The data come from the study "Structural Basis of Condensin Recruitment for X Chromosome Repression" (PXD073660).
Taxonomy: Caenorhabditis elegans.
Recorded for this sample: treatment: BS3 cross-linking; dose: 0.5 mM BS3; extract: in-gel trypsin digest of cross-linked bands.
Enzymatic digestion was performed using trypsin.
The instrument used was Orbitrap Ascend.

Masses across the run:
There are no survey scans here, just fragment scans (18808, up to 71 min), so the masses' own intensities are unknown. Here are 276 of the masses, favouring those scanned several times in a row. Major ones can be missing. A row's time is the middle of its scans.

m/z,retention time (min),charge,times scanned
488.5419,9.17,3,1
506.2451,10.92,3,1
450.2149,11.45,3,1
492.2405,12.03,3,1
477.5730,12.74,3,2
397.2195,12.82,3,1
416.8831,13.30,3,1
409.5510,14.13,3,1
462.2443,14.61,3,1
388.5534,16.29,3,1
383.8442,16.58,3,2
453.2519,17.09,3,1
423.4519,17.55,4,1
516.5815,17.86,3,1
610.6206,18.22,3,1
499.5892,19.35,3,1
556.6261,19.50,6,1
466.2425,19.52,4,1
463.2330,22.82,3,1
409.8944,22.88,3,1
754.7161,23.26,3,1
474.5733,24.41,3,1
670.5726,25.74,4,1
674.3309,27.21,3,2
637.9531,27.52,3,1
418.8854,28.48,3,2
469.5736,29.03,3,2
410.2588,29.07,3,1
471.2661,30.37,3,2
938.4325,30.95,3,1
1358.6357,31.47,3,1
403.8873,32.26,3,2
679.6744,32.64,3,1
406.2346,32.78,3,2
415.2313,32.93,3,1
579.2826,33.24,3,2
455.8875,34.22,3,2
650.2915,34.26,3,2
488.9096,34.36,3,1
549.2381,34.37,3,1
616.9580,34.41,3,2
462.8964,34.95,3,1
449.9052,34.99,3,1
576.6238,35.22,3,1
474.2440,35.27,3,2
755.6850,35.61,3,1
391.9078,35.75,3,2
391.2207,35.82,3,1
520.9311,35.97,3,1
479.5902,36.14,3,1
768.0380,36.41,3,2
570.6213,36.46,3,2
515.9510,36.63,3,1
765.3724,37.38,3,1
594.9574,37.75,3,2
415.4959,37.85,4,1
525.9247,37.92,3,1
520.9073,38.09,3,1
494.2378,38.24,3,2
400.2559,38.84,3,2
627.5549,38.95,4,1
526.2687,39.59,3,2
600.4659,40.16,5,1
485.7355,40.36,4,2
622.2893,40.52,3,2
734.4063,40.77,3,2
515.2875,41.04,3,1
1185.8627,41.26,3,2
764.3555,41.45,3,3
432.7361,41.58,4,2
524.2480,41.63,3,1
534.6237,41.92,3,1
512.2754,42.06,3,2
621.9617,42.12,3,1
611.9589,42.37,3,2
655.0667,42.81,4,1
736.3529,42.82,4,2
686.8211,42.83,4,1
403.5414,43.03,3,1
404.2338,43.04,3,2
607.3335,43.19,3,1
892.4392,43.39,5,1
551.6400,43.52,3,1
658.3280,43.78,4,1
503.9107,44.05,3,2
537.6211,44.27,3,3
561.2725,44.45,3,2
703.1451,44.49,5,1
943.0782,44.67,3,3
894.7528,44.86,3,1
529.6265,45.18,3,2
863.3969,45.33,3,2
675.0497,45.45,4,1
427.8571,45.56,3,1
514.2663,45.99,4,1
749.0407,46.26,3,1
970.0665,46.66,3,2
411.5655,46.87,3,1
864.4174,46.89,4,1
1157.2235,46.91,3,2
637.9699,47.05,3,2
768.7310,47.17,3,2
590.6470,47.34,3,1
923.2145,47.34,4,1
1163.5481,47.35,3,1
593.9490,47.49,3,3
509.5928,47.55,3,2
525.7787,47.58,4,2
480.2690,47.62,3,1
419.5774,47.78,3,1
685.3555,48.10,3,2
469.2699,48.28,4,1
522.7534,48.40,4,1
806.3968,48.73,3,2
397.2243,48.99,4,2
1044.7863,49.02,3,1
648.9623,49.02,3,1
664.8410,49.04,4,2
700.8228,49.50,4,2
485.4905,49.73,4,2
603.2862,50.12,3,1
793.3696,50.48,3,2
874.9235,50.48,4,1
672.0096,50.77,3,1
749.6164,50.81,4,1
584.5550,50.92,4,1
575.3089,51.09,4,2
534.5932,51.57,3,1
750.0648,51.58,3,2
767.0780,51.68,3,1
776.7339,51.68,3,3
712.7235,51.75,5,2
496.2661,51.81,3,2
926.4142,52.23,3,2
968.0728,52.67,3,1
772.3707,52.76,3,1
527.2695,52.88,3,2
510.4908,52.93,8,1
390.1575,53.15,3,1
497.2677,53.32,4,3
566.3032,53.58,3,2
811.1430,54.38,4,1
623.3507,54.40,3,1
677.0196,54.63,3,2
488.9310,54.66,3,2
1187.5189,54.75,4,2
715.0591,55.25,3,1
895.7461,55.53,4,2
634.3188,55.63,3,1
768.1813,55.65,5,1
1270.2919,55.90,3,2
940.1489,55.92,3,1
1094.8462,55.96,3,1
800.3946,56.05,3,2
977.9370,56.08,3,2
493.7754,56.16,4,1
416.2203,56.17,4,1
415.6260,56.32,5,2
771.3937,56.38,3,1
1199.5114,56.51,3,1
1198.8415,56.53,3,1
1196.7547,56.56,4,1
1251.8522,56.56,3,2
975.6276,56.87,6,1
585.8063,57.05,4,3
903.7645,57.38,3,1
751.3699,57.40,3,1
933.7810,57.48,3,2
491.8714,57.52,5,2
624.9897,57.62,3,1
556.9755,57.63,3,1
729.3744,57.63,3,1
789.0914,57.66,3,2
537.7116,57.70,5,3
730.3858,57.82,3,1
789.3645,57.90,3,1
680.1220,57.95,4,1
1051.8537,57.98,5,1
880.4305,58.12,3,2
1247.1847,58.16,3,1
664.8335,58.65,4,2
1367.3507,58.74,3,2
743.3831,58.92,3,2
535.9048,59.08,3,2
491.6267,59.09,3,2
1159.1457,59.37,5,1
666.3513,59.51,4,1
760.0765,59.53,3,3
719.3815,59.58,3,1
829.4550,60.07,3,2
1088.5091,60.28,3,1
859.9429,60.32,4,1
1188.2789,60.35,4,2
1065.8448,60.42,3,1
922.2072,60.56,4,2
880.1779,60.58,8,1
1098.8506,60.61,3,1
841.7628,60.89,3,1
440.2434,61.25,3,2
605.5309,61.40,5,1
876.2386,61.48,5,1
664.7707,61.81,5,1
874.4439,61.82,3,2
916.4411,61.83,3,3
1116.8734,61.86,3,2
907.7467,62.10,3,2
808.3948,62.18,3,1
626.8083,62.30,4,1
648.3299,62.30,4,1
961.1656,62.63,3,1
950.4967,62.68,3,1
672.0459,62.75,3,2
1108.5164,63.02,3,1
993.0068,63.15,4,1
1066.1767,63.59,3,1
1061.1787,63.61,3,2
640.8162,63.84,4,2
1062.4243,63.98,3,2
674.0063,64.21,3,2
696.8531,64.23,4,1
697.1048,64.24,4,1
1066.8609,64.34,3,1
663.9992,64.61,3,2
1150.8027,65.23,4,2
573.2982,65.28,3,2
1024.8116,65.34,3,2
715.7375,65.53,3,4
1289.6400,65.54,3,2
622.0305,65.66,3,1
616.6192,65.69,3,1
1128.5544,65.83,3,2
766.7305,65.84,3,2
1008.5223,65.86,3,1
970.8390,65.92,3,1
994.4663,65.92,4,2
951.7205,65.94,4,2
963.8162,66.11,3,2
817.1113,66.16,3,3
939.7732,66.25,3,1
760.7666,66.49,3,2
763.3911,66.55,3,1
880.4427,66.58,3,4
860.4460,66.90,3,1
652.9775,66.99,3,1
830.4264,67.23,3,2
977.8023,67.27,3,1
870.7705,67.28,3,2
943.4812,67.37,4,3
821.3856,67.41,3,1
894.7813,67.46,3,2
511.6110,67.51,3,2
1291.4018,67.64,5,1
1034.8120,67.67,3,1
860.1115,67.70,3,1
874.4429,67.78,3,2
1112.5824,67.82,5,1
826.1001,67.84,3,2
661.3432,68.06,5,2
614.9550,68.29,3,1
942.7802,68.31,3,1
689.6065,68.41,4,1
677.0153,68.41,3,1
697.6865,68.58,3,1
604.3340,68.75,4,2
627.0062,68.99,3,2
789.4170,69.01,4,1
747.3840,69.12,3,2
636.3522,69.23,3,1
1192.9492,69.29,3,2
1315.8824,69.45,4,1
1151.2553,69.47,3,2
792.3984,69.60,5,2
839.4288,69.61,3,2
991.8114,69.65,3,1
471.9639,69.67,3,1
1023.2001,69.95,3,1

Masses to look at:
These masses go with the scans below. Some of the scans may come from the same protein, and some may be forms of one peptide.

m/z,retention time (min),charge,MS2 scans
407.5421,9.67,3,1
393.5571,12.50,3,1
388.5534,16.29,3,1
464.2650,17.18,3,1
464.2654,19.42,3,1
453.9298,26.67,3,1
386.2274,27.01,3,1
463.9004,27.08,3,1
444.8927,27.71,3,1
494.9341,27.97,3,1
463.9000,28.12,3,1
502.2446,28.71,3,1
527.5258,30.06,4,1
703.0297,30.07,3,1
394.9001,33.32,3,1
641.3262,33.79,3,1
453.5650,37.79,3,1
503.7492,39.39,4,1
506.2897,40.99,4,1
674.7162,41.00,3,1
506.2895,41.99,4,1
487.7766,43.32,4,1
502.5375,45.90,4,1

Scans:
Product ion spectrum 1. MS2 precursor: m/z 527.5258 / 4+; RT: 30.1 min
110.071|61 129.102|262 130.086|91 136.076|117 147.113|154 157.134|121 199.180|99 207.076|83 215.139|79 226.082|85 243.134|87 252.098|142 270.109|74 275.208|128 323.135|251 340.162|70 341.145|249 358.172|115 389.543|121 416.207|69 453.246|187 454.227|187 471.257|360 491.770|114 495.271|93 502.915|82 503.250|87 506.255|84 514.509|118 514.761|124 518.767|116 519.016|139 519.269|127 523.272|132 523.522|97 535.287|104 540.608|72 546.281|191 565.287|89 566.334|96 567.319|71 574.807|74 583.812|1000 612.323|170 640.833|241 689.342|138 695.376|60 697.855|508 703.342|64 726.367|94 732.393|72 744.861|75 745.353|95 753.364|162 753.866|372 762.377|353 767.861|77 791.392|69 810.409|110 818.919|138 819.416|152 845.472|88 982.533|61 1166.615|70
Proposed peptides: no reliable match

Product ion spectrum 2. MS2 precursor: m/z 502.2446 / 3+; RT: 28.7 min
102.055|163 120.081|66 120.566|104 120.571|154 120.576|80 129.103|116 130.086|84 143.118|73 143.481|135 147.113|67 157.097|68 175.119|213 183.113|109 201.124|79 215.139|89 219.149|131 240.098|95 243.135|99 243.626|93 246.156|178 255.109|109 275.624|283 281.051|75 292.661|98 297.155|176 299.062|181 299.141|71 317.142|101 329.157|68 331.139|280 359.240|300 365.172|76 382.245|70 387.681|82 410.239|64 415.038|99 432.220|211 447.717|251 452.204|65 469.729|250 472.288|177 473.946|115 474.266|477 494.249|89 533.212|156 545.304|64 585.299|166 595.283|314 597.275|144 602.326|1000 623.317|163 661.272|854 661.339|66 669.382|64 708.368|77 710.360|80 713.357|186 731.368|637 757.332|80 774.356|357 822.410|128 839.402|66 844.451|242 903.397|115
Proposed peptides:
* (+57.02)-DRM(+15.99)GQLEQDIAR (uncertain, 60%)
* D(+57.02)RM(+15.99)GQLEQDIAR (outside chance, 15%)
* another sequence or form (outside chance, 25%)
The doubt is over which residue is modified.
From: Chromosome condensation protein dpy-27 (dpy-27, P48996), if the peptide is right
Peaks accounted for under the best match: 175.119 y1, 246.156 y2, 359.240 y3, 474.266 y4, 602.326 y5, 731.368 y6, 844.451 y7, 329.157 b2, 533.212 b4, 661.272 b5, 331.139 b5++, 774.356 b6, 387.681 b6++, 903.397 b7, 452.204 b7++, 585.299 y5-NH3, 292.661 y5-H2O++, 713.357 y6-H2O, 597.275 b5-CH4SO, 710.360 b6-CH4SO, 757.332 b6-NH3, 839.402 b7-CH4SO, 215.139 internal-LE-CO, 243.135 internal-LE, 102.055 imm. E

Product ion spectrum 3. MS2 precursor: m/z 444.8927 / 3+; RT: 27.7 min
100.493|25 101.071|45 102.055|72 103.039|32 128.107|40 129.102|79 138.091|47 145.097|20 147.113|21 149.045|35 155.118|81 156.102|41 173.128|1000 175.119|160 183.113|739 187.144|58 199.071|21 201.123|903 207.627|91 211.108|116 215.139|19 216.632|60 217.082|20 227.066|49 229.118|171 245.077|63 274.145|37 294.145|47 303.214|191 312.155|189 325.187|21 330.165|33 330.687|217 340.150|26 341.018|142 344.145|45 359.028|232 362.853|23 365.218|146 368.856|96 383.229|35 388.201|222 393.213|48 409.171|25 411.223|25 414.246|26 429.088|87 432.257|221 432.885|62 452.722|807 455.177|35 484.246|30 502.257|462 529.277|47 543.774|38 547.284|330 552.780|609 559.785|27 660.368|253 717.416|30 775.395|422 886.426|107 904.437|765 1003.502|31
Proposed peptides:
* EVTVEDLDEKR (secure, 99%)
From: Chromosome condensation protein dpy-27 (dpy-27, P48996)
Peaks accounted for: 175.119 y1, 303.214 y2, 432.257 y3, 216.632 y3++, 547.284 y4, 274.145 y4++, 660.368 y5, 330.687 y5++, 775.395 y6, 388.201 y6++, 904.437 y7, 452.722 y7++, 1003.502 y8, 502.257 y8++, 552.780 y9++, 368.856 y9+++, 229.118 b2, 330.165 b3, 414.246 y3-H2O, 207.627 y3-H2O++, 529.277 y4-H2O, 886.426 y7-H2O, 543.774 y9-H2O++, 211.108 b2-H2O, 312.155 b3-H2O, 411.223 b4-H2O, 102.055 a1, 201.123 a2, 217.082 internal-ED-CO, 227.066 internal-ED-H2O, 245.077 internal-ED, 344.145 internal-VED

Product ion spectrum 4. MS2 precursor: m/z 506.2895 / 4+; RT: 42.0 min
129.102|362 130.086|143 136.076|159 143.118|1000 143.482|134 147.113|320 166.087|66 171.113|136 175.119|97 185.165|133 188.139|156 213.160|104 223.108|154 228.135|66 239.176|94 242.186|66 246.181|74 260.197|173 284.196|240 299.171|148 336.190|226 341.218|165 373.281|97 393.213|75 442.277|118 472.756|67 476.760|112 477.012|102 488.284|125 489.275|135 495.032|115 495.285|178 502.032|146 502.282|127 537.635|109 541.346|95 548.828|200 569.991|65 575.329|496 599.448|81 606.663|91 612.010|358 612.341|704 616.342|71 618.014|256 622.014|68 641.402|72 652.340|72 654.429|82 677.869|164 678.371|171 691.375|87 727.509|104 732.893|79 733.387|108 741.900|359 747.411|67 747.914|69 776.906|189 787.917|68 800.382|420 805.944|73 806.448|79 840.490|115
Proposed peptides:
* (+57.02)-LQLKQEEIRADNGPIIK (probable, 90%)
From: Chromosome condensation protein dpy-27 (dpy-27, P48996)
Peaks accounted for: 147.113 y1, 260.197 y2, 373.281 y3, 641.402 y6, 548.828 y10++, 677.869 y12++, 741.900 y13++, 805.944 y14++, 537.635 y14+++, 575.329 y15+++, 618.014 y16+++, 171.113 b1, 299.171 b2, 691.375 b11++, 776.906 b13++, 129.102 y1-H2O, 130.086 y1-NH3, 242.186 y2-H2O, 732.893 y13-H2O++, 733.387 y13-NH3++, 143.118 a1, 502.032 prec-NH3++++, 502.282 prec-NH3++++ isotope, 678.371 y12++ isotope, 806.448 y14++ isotope

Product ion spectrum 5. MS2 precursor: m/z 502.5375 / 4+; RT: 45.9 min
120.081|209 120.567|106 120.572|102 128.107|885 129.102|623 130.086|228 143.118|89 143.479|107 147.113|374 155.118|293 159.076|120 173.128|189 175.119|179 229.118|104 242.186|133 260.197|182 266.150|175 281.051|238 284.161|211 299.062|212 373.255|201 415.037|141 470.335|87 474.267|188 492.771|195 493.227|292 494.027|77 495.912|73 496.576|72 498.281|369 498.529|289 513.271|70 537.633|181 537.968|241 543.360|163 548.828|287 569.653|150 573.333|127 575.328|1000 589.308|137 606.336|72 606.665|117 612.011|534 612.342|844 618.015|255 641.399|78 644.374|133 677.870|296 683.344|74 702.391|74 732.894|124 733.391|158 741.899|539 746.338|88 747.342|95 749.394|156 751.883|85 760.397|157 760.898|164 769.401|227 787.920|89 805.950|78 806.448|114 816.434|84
Against scan 4, this peptide measures about 15.01 Da lighter. Shared peaks include scan 4's y6, y10++, y12++, y13++, y14++, y14+++, y15+++ and y16+++. Shifted by that mass, divided by the ion's charge: that scan's b2 to 284.161, b13++ to 769.401.
Proposed peptides:
* (+42.01)-LQLKQEEIRADNGPIIK (probable, 85%)
* another sequence or form (outside chance, 15%)
From: Chromosome condensation protein dpy-27 (dpy-27, P48996)
Peaks accounted for: 147.113 y1, 260.197 y2, 470.335 y4, 641.399 y6, 548.828 y10++, 677.870 y12++, 741.899 y13++, 805.950 y14++, 537.633 y14+++, 575.328 y15+++, 618.015 y16+++, 284.161 b2, 769.401 b13++, 513.271 b13+++, 129.102 y1-H2O, 130.086 y1-NH3, 242.186 y2-H2O, 732.894 y13-H2O++, 733.391 y13-NH3++, 266.150 b2-H2O, 760.397 b13-H2O++, 128.107 a1, 498.281 prec-NH3++++, 498.529 prec-NH3++++ isotope, 537.968 y14+++ isotope, 760.898 b13-H2O++ isotope, 806.448 y14++ isotope

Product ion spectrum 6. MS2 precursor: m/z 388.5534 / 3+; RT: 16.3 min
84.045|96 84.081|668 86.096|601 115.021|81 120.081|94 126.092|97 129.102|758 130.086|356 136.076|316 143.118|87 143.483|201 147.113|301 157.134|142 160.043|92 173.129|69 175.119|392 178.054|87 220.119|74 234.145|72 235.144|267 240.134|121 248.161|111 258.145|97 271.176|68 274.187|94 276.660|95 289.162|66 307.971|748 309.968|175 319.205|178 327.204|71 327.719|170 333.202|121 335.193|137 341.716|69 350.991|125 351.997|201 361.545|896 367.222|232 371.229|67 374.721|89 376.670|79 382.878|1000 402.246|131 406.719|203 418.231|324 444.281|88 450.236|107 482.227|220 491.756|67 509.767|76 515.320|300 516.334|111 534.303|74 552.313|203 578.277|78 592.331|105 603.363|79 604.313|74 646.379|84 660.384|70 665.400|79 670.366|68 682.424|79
Proposed peptides:
* (+42.01)-KRELIM(+15.99)STK (outside chance, 25%)
* K(+42.01)RELIM(+15.99)STK (outside chance, 20%)
* another sequence or form (uncertain, 55%)
The doubt is over which residue is modified.
From: Chromosome condensation protein dpy-27 (dpy-27, P48996), if the peptide is right
Peaks accounted for under the best match: 147.113 y1, 248.161 y2, 335.193 y3, 482.227 y4, 682.424 b5, 341.716 b5++, 129.102 y1-H2O, 130.086 y1-NH3, 418.231 y4-CH4SO, 220.119 b3-NH3++, 552.313 b4-NH3, 276.660 b4-NH3++, 665.400 b5-NH3, 333.202 b5-NH3++, 406.719 b6-NH3++, 450.236 b7-NH3++, 143.118 a1, 367.222 prec-CH4SO+++, 382.878 prec-NH3+++, 84.045 imm. E-H2O, 84.081 imm. K-NH3, 86.096 imm. L/I

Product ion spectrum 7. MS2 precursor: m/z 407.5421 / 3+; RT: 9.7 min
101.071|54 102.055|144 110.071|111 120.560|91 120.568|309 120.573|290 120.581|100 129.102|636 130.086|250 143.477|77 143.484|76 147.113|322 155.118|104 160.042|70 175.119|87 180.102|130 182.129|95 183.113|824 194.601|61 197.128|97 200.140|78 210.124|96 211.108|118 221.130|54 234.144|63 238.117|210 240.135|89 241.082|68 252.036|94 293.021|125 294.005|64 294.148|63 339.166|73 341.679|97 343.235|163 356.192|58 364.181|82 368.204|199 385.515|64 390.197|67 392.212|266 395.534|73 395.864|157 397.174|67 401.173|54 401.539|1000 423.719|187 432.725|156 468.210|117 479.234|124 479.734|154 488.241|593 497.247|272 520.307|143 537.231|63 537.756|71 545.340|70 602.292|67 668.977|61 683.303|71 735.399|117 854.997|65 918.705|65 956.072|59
Proposed peptides:
* QVEESQKSSAK (secure, 98%)
From: Chromosome condensation protein dpy-27 (dpy-27, P48996)
Peaks accounted for: 147.113 y1, 392.212 y4, 520.307 y5, 735.399 y7, 368.204 y7++, 432.725 y8++, 497.247 y9++, 537.756 b10++, 129.102 y1-H2O, 130.086 y1-NH3, 423.719 y8-H2O++, 488.241 y9-H2O++, 210.124 b2-H2O, 211.108 b2-NH3, 339.166 b3-H2O, 468.210 b4-H2O, 683.303 b6-H2O, 101.071 a1, 200.140 a2, 401.539 prec-H2O+++, 102.055 imm. E

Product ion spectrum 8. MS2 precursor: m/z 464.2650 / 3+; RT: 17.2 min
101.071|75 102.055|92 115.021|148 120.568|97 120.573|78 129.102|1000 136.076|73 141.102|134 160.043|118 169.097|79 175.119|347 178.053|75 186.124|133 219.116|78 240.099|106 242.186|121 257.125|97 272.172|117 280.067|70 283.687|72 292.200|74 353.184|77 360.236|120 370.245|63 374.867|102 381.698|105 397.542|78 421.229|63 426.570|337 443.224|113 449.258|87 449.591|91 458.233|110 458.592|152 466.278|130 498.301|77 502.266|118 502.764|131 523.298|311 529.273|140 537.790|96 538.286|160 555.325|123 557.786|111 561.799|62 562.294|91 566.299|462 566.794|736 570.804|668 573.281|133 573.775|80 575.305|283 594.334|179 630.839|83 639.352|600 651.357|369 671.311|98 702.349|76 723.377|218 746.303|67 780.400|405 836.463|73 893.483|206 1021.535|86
Proposed peptides:
* IKQQIEQYK(+57.02)R (favoured, 70%)
* another sequence or form (outside chance, 30%)
From: Chromosome condensation protein dpy-27 (dpy-27, P48996), if the peptide is right
Peaks accounted for: 175.119 y1, 360.236 y2, 523.298 y3, 651.357 y4, 780.400 y5, 893.483 y6, 1021.535 y7, 575.305 y8++, 639.352 y9++, 426.570 y9+++, 242.186 b2, 370.245 b3, 498.301 b4, 381.698 y5-H2O++, 502.266 y7-H2O++, 502.764 y7-NH3++, 566.299 y8-H2O++, 566.794 y8-NH3++, 630.839 y9-NH3++, 458.592 prec-NH3+++, 257.125 internal-QQ, 101.071 imm. Q, 102.055 imm. E, 136.076 imm. Y

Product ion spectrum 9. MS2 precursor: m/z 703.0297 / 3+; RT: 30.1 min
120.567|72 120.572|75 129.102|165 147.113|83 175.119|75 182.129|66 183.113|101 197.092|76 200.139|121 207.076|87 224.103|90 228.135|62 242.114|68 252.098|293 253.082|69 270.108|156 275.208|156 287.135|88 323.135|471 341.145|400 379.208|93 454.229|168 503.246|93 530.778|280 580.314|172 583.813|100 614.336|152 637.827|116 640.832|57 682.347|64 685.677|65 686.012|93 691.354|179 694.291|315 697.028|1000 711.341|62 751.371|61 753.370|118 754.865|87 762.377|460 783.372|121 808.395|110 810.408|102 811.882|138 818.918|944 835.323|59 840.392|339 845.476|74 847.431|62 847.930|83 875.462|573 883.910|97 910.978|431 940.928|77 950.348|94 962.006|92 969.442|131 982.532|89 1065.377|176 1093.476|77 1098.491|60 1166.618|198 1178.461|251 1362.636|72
Proposed peptides: no confident match

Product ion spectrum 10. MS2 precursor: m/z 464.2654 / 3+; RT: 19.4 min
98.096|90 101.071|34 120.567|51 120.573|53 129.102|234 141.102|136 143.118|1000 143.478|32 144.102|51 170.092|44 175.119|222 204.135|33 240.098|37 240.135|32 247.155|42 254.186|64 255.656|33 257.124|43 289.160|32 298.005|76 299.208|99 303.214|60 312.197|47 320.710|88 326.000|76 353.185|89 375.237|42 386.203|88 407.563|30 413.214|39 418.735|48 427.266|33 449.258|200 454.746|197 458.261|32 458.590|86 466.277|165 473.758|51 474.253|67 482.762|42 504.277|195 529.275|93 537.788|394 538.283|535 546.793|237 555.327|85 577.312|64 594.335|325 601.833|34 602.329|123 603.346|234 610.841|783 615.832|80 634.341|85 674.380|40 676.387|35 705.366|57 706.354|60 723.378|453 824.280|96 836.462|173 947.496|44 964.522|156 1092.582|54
Proposed peptides:
* (+57.02)-IKQQIEQYKR (probable, 85%)
* another sequence or form (outside chance, 15%)
From: Chromosome condensation protein dpy-27 (dpy-27, P48996)
Peaks accounted for: 175.119 y1, 303.214 y2, 466.277 y3, 594.335 y4, 723.378 y5, 836.462 y6, 418.735 y6++, 964.522 y7, 482.762 y7++, 1092.582 y8, 546.793 y8++, 610.841 y9++, 407.563 y9+++, 299.208 b2, 427.266 b3, 555.327 b4, 577.312 y4-NH3, 289.160 y4-NH3++, 705.366 y5-H2O, 706.354 y5-NH3, 353.185 y5-H2O++, 947.496 y7-NH3, 473.758 y7-H2O++, 474.253 y7-NH3++, 537.788 y8-H2O++, 538.283 y8-NH3++, 601.833 y9-H2O++, 602.329 y9-NH3++, 141.102 b2-H2O++, 454.746 b7-NH3++, 143.118 a1, 458.261 prec-H2O+++, 458.590 prec-NH3+++, 257.124 internal-QQ, 101.071 imm. Q

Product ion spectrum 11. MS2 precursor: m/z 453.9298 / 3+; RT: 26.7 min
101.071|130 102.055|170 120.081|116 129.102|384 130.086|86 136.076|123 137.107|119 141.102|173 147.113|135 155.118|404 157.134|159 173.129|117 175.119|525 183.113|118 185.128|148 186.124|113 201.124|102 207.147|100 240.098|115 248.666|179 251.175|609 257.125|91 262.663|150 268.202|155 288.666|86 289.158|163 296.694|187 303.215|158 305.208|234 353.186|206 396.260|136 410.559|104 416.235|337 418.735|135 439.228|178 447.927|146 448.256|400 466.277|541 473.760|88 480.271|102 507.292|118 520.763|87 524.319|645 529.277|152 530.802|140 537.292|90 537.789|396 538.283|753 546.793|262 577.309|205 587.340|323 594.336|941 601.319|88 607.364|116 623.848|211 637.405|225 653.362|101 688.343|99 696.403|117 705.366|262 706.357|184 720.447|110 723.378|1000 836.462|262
Compared with scan 10, this peptide measures about 31.01 Da lighter. Shared peaks include that scan's y1, y2, y3, y4, y5, y6, y6++ and y8++. Moved by the same mass: that scan's b2 to 268.202, b3 to 396.260, b4 to 524.319.
Proposed peptides:
* (+26.02)-IKQQIEQYKR (probable, 90%)
From: Chromosome condensation protein dpy-27 (dpy-27, P48996)
Peaks accounted for: 175.119 y1, 303.215 y2, 466.277 y3, 594.336 y4, 723.378 y5, 836.462 y6, 418.735 y6++, 546.793 y8++, 268.202 b2, 396.260 b3, 524.319 b4, 262.663 b4++, 637.405 b5, 577.309 y4-NH3, 289.158 y4-NH3++, 705.366 y5-H2O, 706.357 y5-NH3, 353.186 y5-H2O++, 473.760 y7-H2O++, 537.789 y8-H2O++, 538.283 y8-NH3++, 251.175 b2-NH3, 507.292 b4-NH3, 447.927 prec-H2O+++, 448.256 prec-NH3+++, 257.125 internal-QQ, 101.071 imm. Q, 102.055 imm. E, 136.076 imm. Y

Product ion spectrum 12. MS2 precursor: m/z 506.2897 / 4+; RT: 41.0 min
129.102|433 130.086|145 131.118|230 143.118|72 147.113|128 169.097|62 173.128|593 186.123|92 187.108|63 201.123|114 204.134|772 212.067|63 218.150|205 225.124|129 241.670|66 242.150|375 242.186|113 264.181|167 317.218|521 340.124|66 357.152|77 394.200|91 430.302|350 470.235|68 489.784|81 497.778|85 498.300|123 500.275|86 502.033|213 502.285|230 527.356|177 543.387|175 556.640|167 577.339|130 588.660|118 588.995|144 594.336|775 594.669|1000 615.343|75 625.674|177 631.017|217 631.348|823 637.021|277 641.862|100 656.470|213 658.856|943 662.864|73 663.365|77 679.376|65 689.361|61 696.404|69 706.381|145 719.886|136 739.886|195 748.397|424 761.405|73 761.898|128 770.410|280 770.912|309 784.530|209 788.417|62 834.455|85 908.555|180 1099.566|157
Proposed peptides: none found

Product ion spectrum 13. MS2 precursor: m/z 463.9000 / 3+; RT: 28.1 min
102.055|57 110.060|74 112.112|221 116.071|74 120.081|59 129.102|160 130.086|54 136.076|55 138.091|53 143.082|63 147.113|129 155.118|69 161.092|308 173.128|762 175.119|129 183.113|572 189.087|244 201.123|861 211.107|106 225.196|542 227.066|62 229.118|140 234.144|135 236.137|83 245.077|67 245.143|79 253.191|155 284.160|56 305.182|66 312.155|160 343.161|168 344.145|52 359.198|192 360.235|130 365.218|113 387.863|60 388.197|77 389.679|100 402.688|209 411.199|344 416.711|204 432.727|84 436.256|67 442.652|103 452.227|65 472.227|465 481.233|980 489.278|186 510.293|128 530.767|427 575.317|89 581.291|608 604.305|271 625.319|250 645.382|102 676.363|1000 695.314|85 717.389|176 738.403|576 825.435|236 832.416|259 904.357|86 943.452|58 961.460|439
Against scan 3, the neutral mass is about 57.02 Da heavier. The peaks in common include scan 3's b2 and y1. Shifted by that mass, divided by the ion's charge: that scan's y2 to 360.235, y3 to 489.278, y3++ to 245.143, y4 to 604.305, y5 to 717.389.
Proposed peptides:
* EVTVEDLDEK(+57.02)R (probable, 90%)
From: Chromosome condensation protein dpy-27 (dpy-27, P48996)
Peaks accounted for: 175.119 y1, 360.235 y2, 489.278 y3, 245.143 y3++, 604.305 y4, 717.389 y5, 359.198 y5++, 832.416 y6, 416.711 y6++, 961.460 y7, 481.233 y7++, 530.767 y8++, 581.291 y9++, 387.863 y9+++, 229.118 b2, 236.137 y3-H2O++, 943.452 y7-H2O, 472.227 y7-H2O++, 211.107 b2-H2O, 312.155 b3-H2O, 102.055 a1, 201.123 a2, 227.066 internal-ED-H2O, 245.077 internal-ED, 344.145 internal-VED, 388.197 y9+++ isotope

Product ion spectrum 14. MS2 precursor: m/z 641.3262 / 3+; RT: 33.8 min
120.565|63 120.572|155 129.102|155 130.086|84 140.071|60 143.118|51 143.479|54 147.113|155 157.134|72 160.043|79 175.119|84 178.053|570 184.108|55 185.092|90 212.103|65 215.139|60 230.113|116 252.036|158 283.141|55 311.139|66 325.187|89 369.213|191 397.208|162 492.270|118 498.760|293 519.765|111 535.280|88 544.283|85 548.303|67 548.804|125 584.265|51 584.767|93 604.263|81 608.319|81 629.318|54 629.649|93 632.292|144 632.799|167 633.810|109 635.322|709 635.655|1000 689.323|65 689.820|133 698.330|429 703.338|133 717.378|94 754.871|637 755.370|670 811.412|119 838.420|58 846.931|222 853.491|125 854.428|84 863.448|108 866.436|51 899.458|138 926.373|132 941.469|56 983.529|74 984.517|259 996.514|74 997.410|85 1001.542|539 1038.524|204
Proposed peptides:
* QTAIIENNPSHLEQAEK (secure, 99%)
From: Chromosome condensation protein dpy-27 (dpy-27, P48996)
Peaks accounted for: 147.113 y1, 717.378 y6, 941.469 y8, 1038.524 y9, 519.765 y9++, 633.810 y11++, 698.330 y12++, 754.871 y13++, 811.412 y14++, 846.931 y15++, 230.113 b2, 129.102 y1-H2O, 130.086 y1-NH3, 689.323 y12-H2O++, 689.820 y12-NH3++, 838.420 y15-NH3++, 212.103 b2-H2O, 283.141 b3-H2O, 397.208 b4-NH3, 866.436 b8-H2O, 635.322 prec-H2O+++, 635.655 prec-NH3+++, 185.092 internal-PS, 755.370 y13++ isotope

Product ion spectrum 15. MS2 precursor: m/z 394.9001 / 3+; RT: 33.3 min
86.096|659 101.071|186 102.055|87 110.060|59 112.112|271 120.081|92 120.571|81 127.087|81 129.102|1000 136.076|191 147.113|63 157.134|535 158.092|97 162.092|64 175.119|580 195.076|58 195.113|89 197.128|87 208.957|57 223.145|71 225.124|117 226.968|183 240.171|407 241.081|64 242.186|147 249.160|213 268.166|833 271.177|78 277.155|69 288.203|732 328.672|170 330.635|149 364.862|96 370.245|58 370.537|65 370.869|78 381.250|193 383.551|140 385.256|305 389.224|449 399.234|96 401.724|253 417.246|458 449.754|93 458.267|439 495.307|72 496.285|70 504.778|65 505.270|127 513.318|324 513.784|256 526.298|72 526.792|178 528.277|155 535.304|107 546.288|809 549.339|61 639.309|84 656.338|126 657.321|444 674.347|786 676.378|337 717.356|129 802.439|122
Proposed peptides:
* (+26.02)-LQLKQEEIR (probable, 90%)
From: Chromosome condensation protein dpy-27 (dpy-27, P48996)
Peaks accounted for: 175.119 y1, 288.203 y2, 417.246 y3, 546.288 y4, 674.347 y5, 802.439 y6, 401.724 y6++, 458.267 y7++, 268.166 b2, 381.250 b3, 158.092 y1-NH3, 271.177 y2-NH3, 399.234 y3-H2O, 528.277 y4-H2O, 656.338 y5-H2O, 657.321 y5-NH3, 328.672 y5-H2O++, 449.754 y7-NH3++, 513.784 y8-NH3++, 112.112 a1, 240.171 a2, 389.224 prec-NH3+++, 242.186 internal-LK, 370.245 internal-QLK, 86.096 imm. L/I, 101.071 imm. Q, 102.055 imm. E

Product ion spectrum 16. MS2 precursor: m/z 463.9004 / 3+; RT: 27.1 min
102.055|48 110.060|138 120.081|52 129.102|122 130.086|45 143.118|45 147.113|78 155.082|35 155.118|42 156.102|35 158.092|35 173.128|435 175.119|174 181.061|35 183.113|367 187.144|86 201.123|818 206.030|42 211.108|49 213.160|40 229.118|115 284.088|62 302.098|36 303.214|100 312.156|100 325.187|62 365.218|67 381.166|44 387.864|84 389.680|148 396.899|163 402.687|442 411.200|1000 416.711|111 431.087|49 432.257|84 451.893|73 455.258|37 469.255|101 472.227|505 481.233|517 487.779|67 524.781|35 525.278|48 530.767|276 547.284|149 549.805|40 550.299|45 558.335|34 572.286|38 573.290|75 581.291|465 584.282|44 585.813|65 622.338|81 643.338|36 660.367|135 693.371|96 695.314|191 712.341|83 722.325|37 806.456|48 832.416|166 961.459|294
Same precursor as scan 13. A modification may sit on another residue here, which would move the fragments between the two sites. Recurring here: scan 13's y1, y6, y6++, y7, y7++, y8++, y9++ and y9+++.
Proposed peptides:
* EVTVED(+57.02)LDEKR (probable, 90%)
From: Chromosome condensation protein dpy-27 (dpy-27, P48996)
Peaks accounted for: 175.119 y1, 303.214 y2, 432.257 y3, 547.284 y4, 660.367 y5, 832.416 y6, 416.711 y6++, 961.459 y7, 481.233 y7++, 530.767 y8++, 581.291 y9++, 387.864 y9+++, 229.118 b2, 158.092 y1-NH3, 643.338 y5-NH3, 472.227 y7-H2O++, 572.286 y9-H2O++, 211.108 b2-H2O, 312.156 b3-H2O, 102.055 a1, 201.123 a2, 284.088 internal-ED(+57.02)-H2O, 302.098 internal-ED(+57.02)

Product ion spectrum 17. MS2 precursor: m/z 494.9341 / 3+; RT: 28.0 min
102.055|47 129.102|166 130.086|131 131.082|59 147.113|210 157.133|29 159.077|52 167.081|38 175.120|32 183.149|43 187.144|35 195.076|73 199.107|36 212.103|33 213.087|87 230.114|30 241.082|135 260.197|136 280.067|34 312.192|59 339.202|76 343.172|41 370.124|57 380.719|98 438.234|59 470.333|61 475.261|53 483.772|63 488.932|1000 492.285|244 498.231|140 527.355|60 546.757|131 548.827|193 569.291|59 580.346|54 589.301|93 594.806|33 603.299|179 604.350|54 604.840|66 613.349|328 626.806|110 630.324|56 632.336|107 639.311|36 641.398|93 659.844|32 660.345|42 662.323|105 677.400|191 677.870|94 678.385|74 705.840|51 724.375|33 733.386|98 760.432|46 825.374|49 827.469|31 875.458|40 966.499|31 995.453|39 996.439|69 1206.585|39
Compared with scan 4, the neutral mass is about 539.35 Da lighter. The peaks in common include that scan's y1, y2, y6, y10++ and y12++.
Proposed peptides:
* QEEIRADNGPIIK (secure, 99%)
From: Chromosome condensation protein dpy-27 (dpy-27, P48996)
Peaks accounted for: 147.113 y1, 260.197 y2, 187.144 y3++, 470.333 y4, 527.355 y5, 641.398 y6, 827.469 y8, 492.285 y9++, 548.827 y10++, 613.349 y11++, 677.870 y12++, 129.102 y1-H2O, 130.086 y1-NH3, 483.772 y9-NH3++, 604.840 y11-NH3++, 241.082 b2-NH3, 370.124 b3-NH3, 639.311 b5-NH3, 825.374 b7-NH3, 995.453 b9-H2O, 996.439 b9-NH3, 498.231 b9-H2O++, 546.757 b10-H2O++, 1206.585 b11-NH3, 603.299 b11-H2O++, 659.844 b12-H2O++, 230.114 a2, 488.932 prec-H2O+++, 343.172 internal-RAD, 102.055 imm. E, 660.345 b12-H2O++ isotope

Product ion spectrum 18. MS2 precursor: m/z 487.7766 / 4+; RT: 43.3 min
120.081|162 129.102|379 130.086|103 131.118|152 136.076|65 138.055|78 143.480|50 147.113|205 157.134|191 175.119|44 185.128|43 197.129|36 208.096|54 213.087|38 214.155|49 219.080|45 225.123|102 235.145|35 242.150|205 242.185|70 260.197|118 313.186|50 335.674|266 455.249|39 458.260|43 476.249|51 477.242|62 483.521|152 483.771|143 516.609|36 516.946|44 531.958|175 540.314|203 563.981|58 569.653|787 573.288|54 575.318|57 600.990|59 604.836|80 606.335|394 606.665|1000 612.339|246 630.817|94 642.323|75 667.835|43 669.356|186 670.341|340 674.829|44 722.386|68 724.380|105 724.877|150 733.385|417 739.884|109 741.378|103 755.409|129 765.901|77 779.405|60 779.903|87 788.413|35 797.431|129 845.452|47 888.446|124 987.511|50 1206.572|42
Against scan 4, this peptide measures about 74.05 Da lighter. Shared peaks include scan 4's y1 and y2. Moved by the same mass, divided by the ion's charge: that scan's b13++ to 739.884.
Proposed peptides:
* LQLKQEEIRADN(-17.03)GPIIK (favoured, 70%)
* another sequence or form (outside chance, 30%)
From: Chromosome condensation protein dpy-27 (dpy-27, P48996), if the peptide is right
Peaks accounted for: 147.113 y1, 260.197 y2, 483.771 y9++, 540.314 y10++, 604.836 y11++, 669.356 y12++, 733.385 y13++, 797.431 y14++, 531.958 y14+++, 569.653 y15+++, 612.339 y16+++, 242.150 b2, 739.884 b13++, 788.413 b14++, 129.102 y1-H2O, 130.086 y1-NH3, 242.185 y2-H2O, 724.380 y13-H2O++, 724.877 y13-NH3++, 225.123 b2-NH3, 779.405 b14-H2O++, 779.903 b14-NH3++, 214.155 a2, 483.521 prec-NH3++++

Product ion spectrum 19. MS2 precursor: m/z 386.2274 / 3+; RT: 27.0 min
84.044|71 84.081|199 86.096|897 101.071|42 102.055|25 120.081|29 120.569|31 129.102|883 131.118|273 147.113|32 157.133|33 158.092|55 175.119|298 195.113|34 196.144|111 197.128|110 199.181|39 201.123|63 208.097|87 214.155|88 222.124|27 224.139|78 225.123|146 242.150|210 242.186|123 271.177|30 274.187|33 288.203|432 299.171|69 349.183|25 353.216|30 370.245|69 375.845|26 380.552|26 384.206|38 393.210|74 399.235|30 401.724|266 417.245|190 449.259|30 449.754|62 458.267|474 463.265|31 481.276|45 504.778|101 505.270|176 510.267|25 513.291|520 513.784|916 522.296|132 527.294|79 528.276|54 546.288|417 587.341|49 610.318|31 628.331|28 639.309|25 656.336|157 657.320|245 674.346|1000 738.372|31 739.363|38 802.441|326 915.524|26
Relative to scan 15, this peptide measures about 26.02 Da lighter. Recurring here: scan 15's y1, y2, y3, y4, y5, y6, y6++ and y7++. Shifted by that mass: that scan's b2 to 242.150.
Proposed peptides:
* LQLKQEEIR (secure, 99%)
From: Chromosome condensation protein dpy-27 (dpy-27, P48996)
Peaks accounted for: 175.119 y1, 288.203 y2, 417.245 y3, 546.288 y4, 674.346 y5, 802.441 y6, 401.724 y6++, 915.524 y7, 458.267 y7++, 522.296 y8++, 242.150 b2, 158.092 y1-NH3, 271.177 y2-NH3, 399.235 y3-H2O, 528.276 y4-H2O, 656.336 y5-H2O, 657.320 y5-NH3, 393.210 y6-NH3++, 449.259 y7-H2O++, 449.754 y7-NH3++, 513.291 y8-H2O++, 513.784 y8-NH3++, 224.139 b2-H2O, 225.123 b2-NH3, 214.155 a2, 380.552 prec-NH3+++, 242.186 internal-LK, 370.245 internal-QLK, 84.044 imm. E-H2O, 84.081 imm. K-NH3, 86.096 imm. L/I, 101.071 imm. Q, 102.055 imm. E

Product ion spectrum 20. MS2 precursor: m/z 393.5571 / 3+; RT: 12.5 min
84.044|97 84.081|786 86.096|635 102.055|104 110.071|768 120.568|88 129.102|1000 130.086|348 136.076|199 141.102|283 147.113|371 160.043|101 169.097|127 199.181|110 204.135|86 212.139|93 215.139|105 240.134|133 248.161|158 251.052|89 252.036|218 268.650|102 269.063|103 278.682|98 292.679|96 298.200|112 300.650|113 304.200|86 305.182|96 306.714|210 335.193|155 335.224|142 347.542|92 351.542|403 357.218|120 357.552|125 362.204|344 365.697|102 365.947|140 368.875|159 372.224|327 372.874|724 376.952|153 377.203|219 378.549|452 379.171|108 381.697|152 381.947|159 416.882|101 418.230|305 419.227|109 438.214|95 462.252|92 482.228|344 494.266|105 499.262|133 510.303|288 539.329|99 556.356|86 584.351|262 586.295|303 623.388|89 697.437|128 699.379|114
Proposed peptides:
* K(+57.02)RELIM(+15.99)STK (uncertain, 55%)
* (+57.02)-KRELIM(+15.99)STK (outside chance, 10%)
* KRE(+57.02)LIM(+15.99)STK (outside chance, 5%)
* another sequence or form (outside chance, 30%)
The doubt is over which residue is modified.
From: Chromosome condensation protein dpy-27 (dpy-27, P48996), if the peptide is right
Peaks accounted for under the best match: 147.113 y1, 248.161 y2, 335.193 y3, 482.228 y4, 419.227 y7++, 584.351 b4, 292.679 b4++, 697.437 b5, 129.102 y1-H2O, 130.086 y1-NH3, 418.230 y4-CH4SO, 556.356 a4, 372.224 prec-CH4SO+++, 84.044 imm. E-H2O, 84.081 imm. K-NH3, 86.096 imm. L/I, 102.055 imm. E

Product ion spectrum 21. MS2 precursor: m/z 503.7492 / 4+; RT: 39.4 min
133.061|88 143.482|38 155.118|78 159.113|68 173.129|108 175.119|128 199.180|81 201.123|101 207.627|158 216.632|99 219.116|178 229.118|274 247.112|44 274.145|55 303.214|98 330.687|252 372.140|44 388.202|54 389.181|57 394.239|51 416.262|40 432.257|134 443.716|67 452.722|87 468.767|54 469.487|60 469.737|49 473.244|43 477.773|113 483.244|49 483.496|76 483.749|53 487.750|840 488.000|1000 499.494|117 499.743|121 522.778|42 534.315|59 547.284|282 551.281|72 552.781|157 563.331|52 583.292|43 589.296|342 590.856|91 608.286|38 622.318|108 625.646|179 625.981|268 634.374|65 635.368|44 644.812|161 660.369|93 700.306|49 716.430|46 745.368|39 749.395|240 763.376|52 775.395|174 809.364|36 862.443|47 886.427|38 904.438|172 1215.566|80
Against scan 16, this peptide measures about 622.29 Da heavier. The peaks in common include that scan's y1, y2, y3, y4 and y5.
Proposed peptides:
* M(+15.99)VNYREVTVEDLDEKR (secure, 99%)
From: Chromosome condensation protein dpy-27 (dpy-27, P48996)
Peaks accounted for: 175.119 y1, 303.214 y2, 432.257 y3, 216.632 y3++, 547.284 y4, 274.145 y4++, 660.369 y5, 330.687 y5++, 775.395 y6, 388.202 y6++, 904.438 y7, 452.722 y7++, 552.781 y9++, 551.281 y13+++, 589.296 y14+++, 622.318 y15+++, 247.112 b2, 809.364 b6, 207.627 y3-H2O++, 886.427 y7-H2O, 443.716 y7-H2O++, 745.368 b6-CH4SO, 219.116 a2, 487.750 prec-CH4SO++++, 499.494 prec-NH3++++, 488.000 prec-CH4SO++++ isotope, 499.743 prec-NH3++++ isotope

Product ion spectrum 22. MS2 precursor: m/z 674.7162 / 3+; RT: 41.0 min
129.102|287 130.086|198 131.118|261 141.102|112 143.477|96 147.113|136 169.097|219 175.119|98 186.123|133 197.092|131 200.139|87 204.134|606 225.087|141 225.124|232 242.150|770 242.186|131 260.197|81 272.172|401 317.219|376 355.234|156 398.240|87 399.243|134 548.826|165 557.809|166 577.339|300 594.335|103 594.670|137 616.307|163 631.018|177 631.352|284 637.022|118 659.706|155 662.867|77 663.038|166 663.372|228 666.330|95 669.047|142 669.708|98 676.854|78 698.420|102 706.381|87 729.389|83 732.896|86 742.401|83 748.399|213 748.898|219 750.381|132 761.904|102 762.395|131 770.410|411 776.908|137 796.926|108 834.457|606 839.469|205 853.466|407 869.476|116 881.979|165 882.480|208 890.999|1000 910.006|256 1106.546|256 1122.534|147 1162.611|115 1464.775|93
Proposed peptides: no reliable match

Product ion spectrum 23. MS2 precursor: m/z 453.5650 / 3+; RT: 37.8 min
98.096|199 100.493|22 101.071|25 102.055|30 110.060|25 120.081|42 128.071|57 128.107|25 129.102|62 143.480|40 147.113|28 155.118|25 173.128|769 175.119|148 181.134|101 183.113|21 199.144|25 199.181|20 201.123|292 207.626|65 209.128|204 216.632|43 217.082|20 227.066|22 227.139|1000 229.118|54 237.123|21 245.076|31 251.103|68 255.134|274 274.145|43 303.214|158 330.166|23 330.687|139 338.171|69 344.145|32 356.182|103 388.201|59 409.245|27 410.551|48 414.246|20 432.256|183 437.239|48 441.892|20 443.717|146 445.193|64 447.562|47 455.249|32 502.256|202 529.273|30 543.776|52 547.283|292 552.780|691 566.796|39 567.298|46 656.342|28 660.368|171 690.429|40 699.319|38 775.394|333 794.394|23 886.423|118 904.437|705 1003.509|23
Compared with scan 3, the neutral mass is about 26.02 Da heavier. Shared peaks include that scan's y5, y5++, y6, y6++, y7, y8, y8++ and y9++. Moved by the same mass: scan 3's b2 to 255.134, b3 to 356.182.
Proposed peptides:
* (+26.02)-EVTVEDLDEKR (probable, 85%)
* another sequence or form (outside chance, 15%)
From: Chromosome condensation protein dpy-27 (dpy-27, P48996)
Peaks accounted for: 175.119 y1, 303.214 y2, 432.256 y3, 216.632 y3++, 547.283 y4, 274.145 y4++, 660.368 y5, 330.687 y5++, 775.394 y6, 388.201 y6++, 904.437 y7, 1003.509 y8, 502.256 y8++, 552.780 y9++, 255.134 b2, 356.182 b3, 455.249 b4, 699.319 b6, 414.246 y3-H2O, 207.626 y3-H2O++, 529.273 y4-H2O, 886.423 y7-H2O, 443.717 y7-H2O++, 543.776 y9-H2O++, 237.123 b2-H2O, 338.171 b3-H2O, 437.239 b4-H2O, 794.394 b7-H2O, 128.071 a1, 227.139 a2, 447.562 prec-H2O+++, 173.128 internal-VT-CO, 183.113 internal-VT-H2O, 201.123 internal-VT, 217.082 internal-ED-CO, 227.066 internal-ED-H2O, 229.118 internal-VE, 245.076 internal-ED, 330.166 internal-TVE, 344.145 internal-VED, 445.193 internal-TVED, 102.055 imm. E

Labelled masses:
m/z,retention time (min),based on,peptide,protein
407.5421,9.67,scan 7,QVEESQKSSAK,dpy-27
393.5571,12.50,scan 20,K(+57.02)RELIM(+15.99)STK (uncertain),"dpy-27, if the peptide is right"
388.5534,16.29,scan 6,(+42.01)-KRELIM(+15.99)STK (only a guess),"dpy-27, if the peptide is right"
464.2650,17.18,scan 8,IKQQIEQYK(+57.02)R (uncertain),"dpy-27, if the peptide is right"
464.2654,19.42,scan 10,(+57.02)-IKQQIEQYKR,dpy-27
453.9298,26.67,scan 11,(+26.02)-IKQQIEQYKR,dpy-27
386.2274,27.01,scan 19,LQLKQEEIR,dpy-27
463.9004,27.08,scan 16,EVTVED(+57.02)LDEKR,dpy-27
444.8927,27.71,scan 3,EVTVEDLDEKR,dpy-27
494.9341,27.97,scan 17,QEEIRADNGPIIK,dpy-27
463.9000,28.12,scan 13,EVTVEDLDEK(+57.02)R,dpy-27
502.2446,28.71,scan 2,(+57.02)-DRM(+15.99)GQLEQDIAR (uncertain),"dpy-27, if the peptide is right"
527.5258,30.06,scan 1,no label,-
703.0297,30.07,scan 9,no label,-
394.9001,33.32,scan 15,(+26.02)-LQLKQEEIR,dpy-27
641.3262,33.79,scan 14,QTAIIENNPSHLEQAEK,dpy-27
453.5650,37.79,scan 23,(+26.02)-EVTVEDLDEKR,dpy-27
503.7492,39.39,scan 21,M(+15.99)VNYREVTVEDLDEKR,dpy-27
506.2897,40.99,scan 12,no label,-
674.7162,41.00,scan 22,no label,-
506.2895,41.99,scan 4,(+57.02)-LQLKQEEIRADNGPIIK,dpy-27
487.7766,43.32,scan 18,LQLKQEEIRADN(-17.03)GPIIK (uncertain),"dpy-27, if the peptide is right"
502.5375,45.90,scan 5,(+42.01)-LQLKQEEIRADNGPIIK,dpy-27

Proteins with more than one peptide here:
- Scans 3, 4, 5, 7, 10, 11, 13, 14, 15, 16, 17, 19, 21 and 23: 8 peptides of Chromosome condensation protein dpy-27 (dpy-27, P48996). These scans cover residues 807-823, 857-872, 881-901 and 935-951 of its 1469 residues. Scans 2, 6, 8, 18 and 20 may belong here too.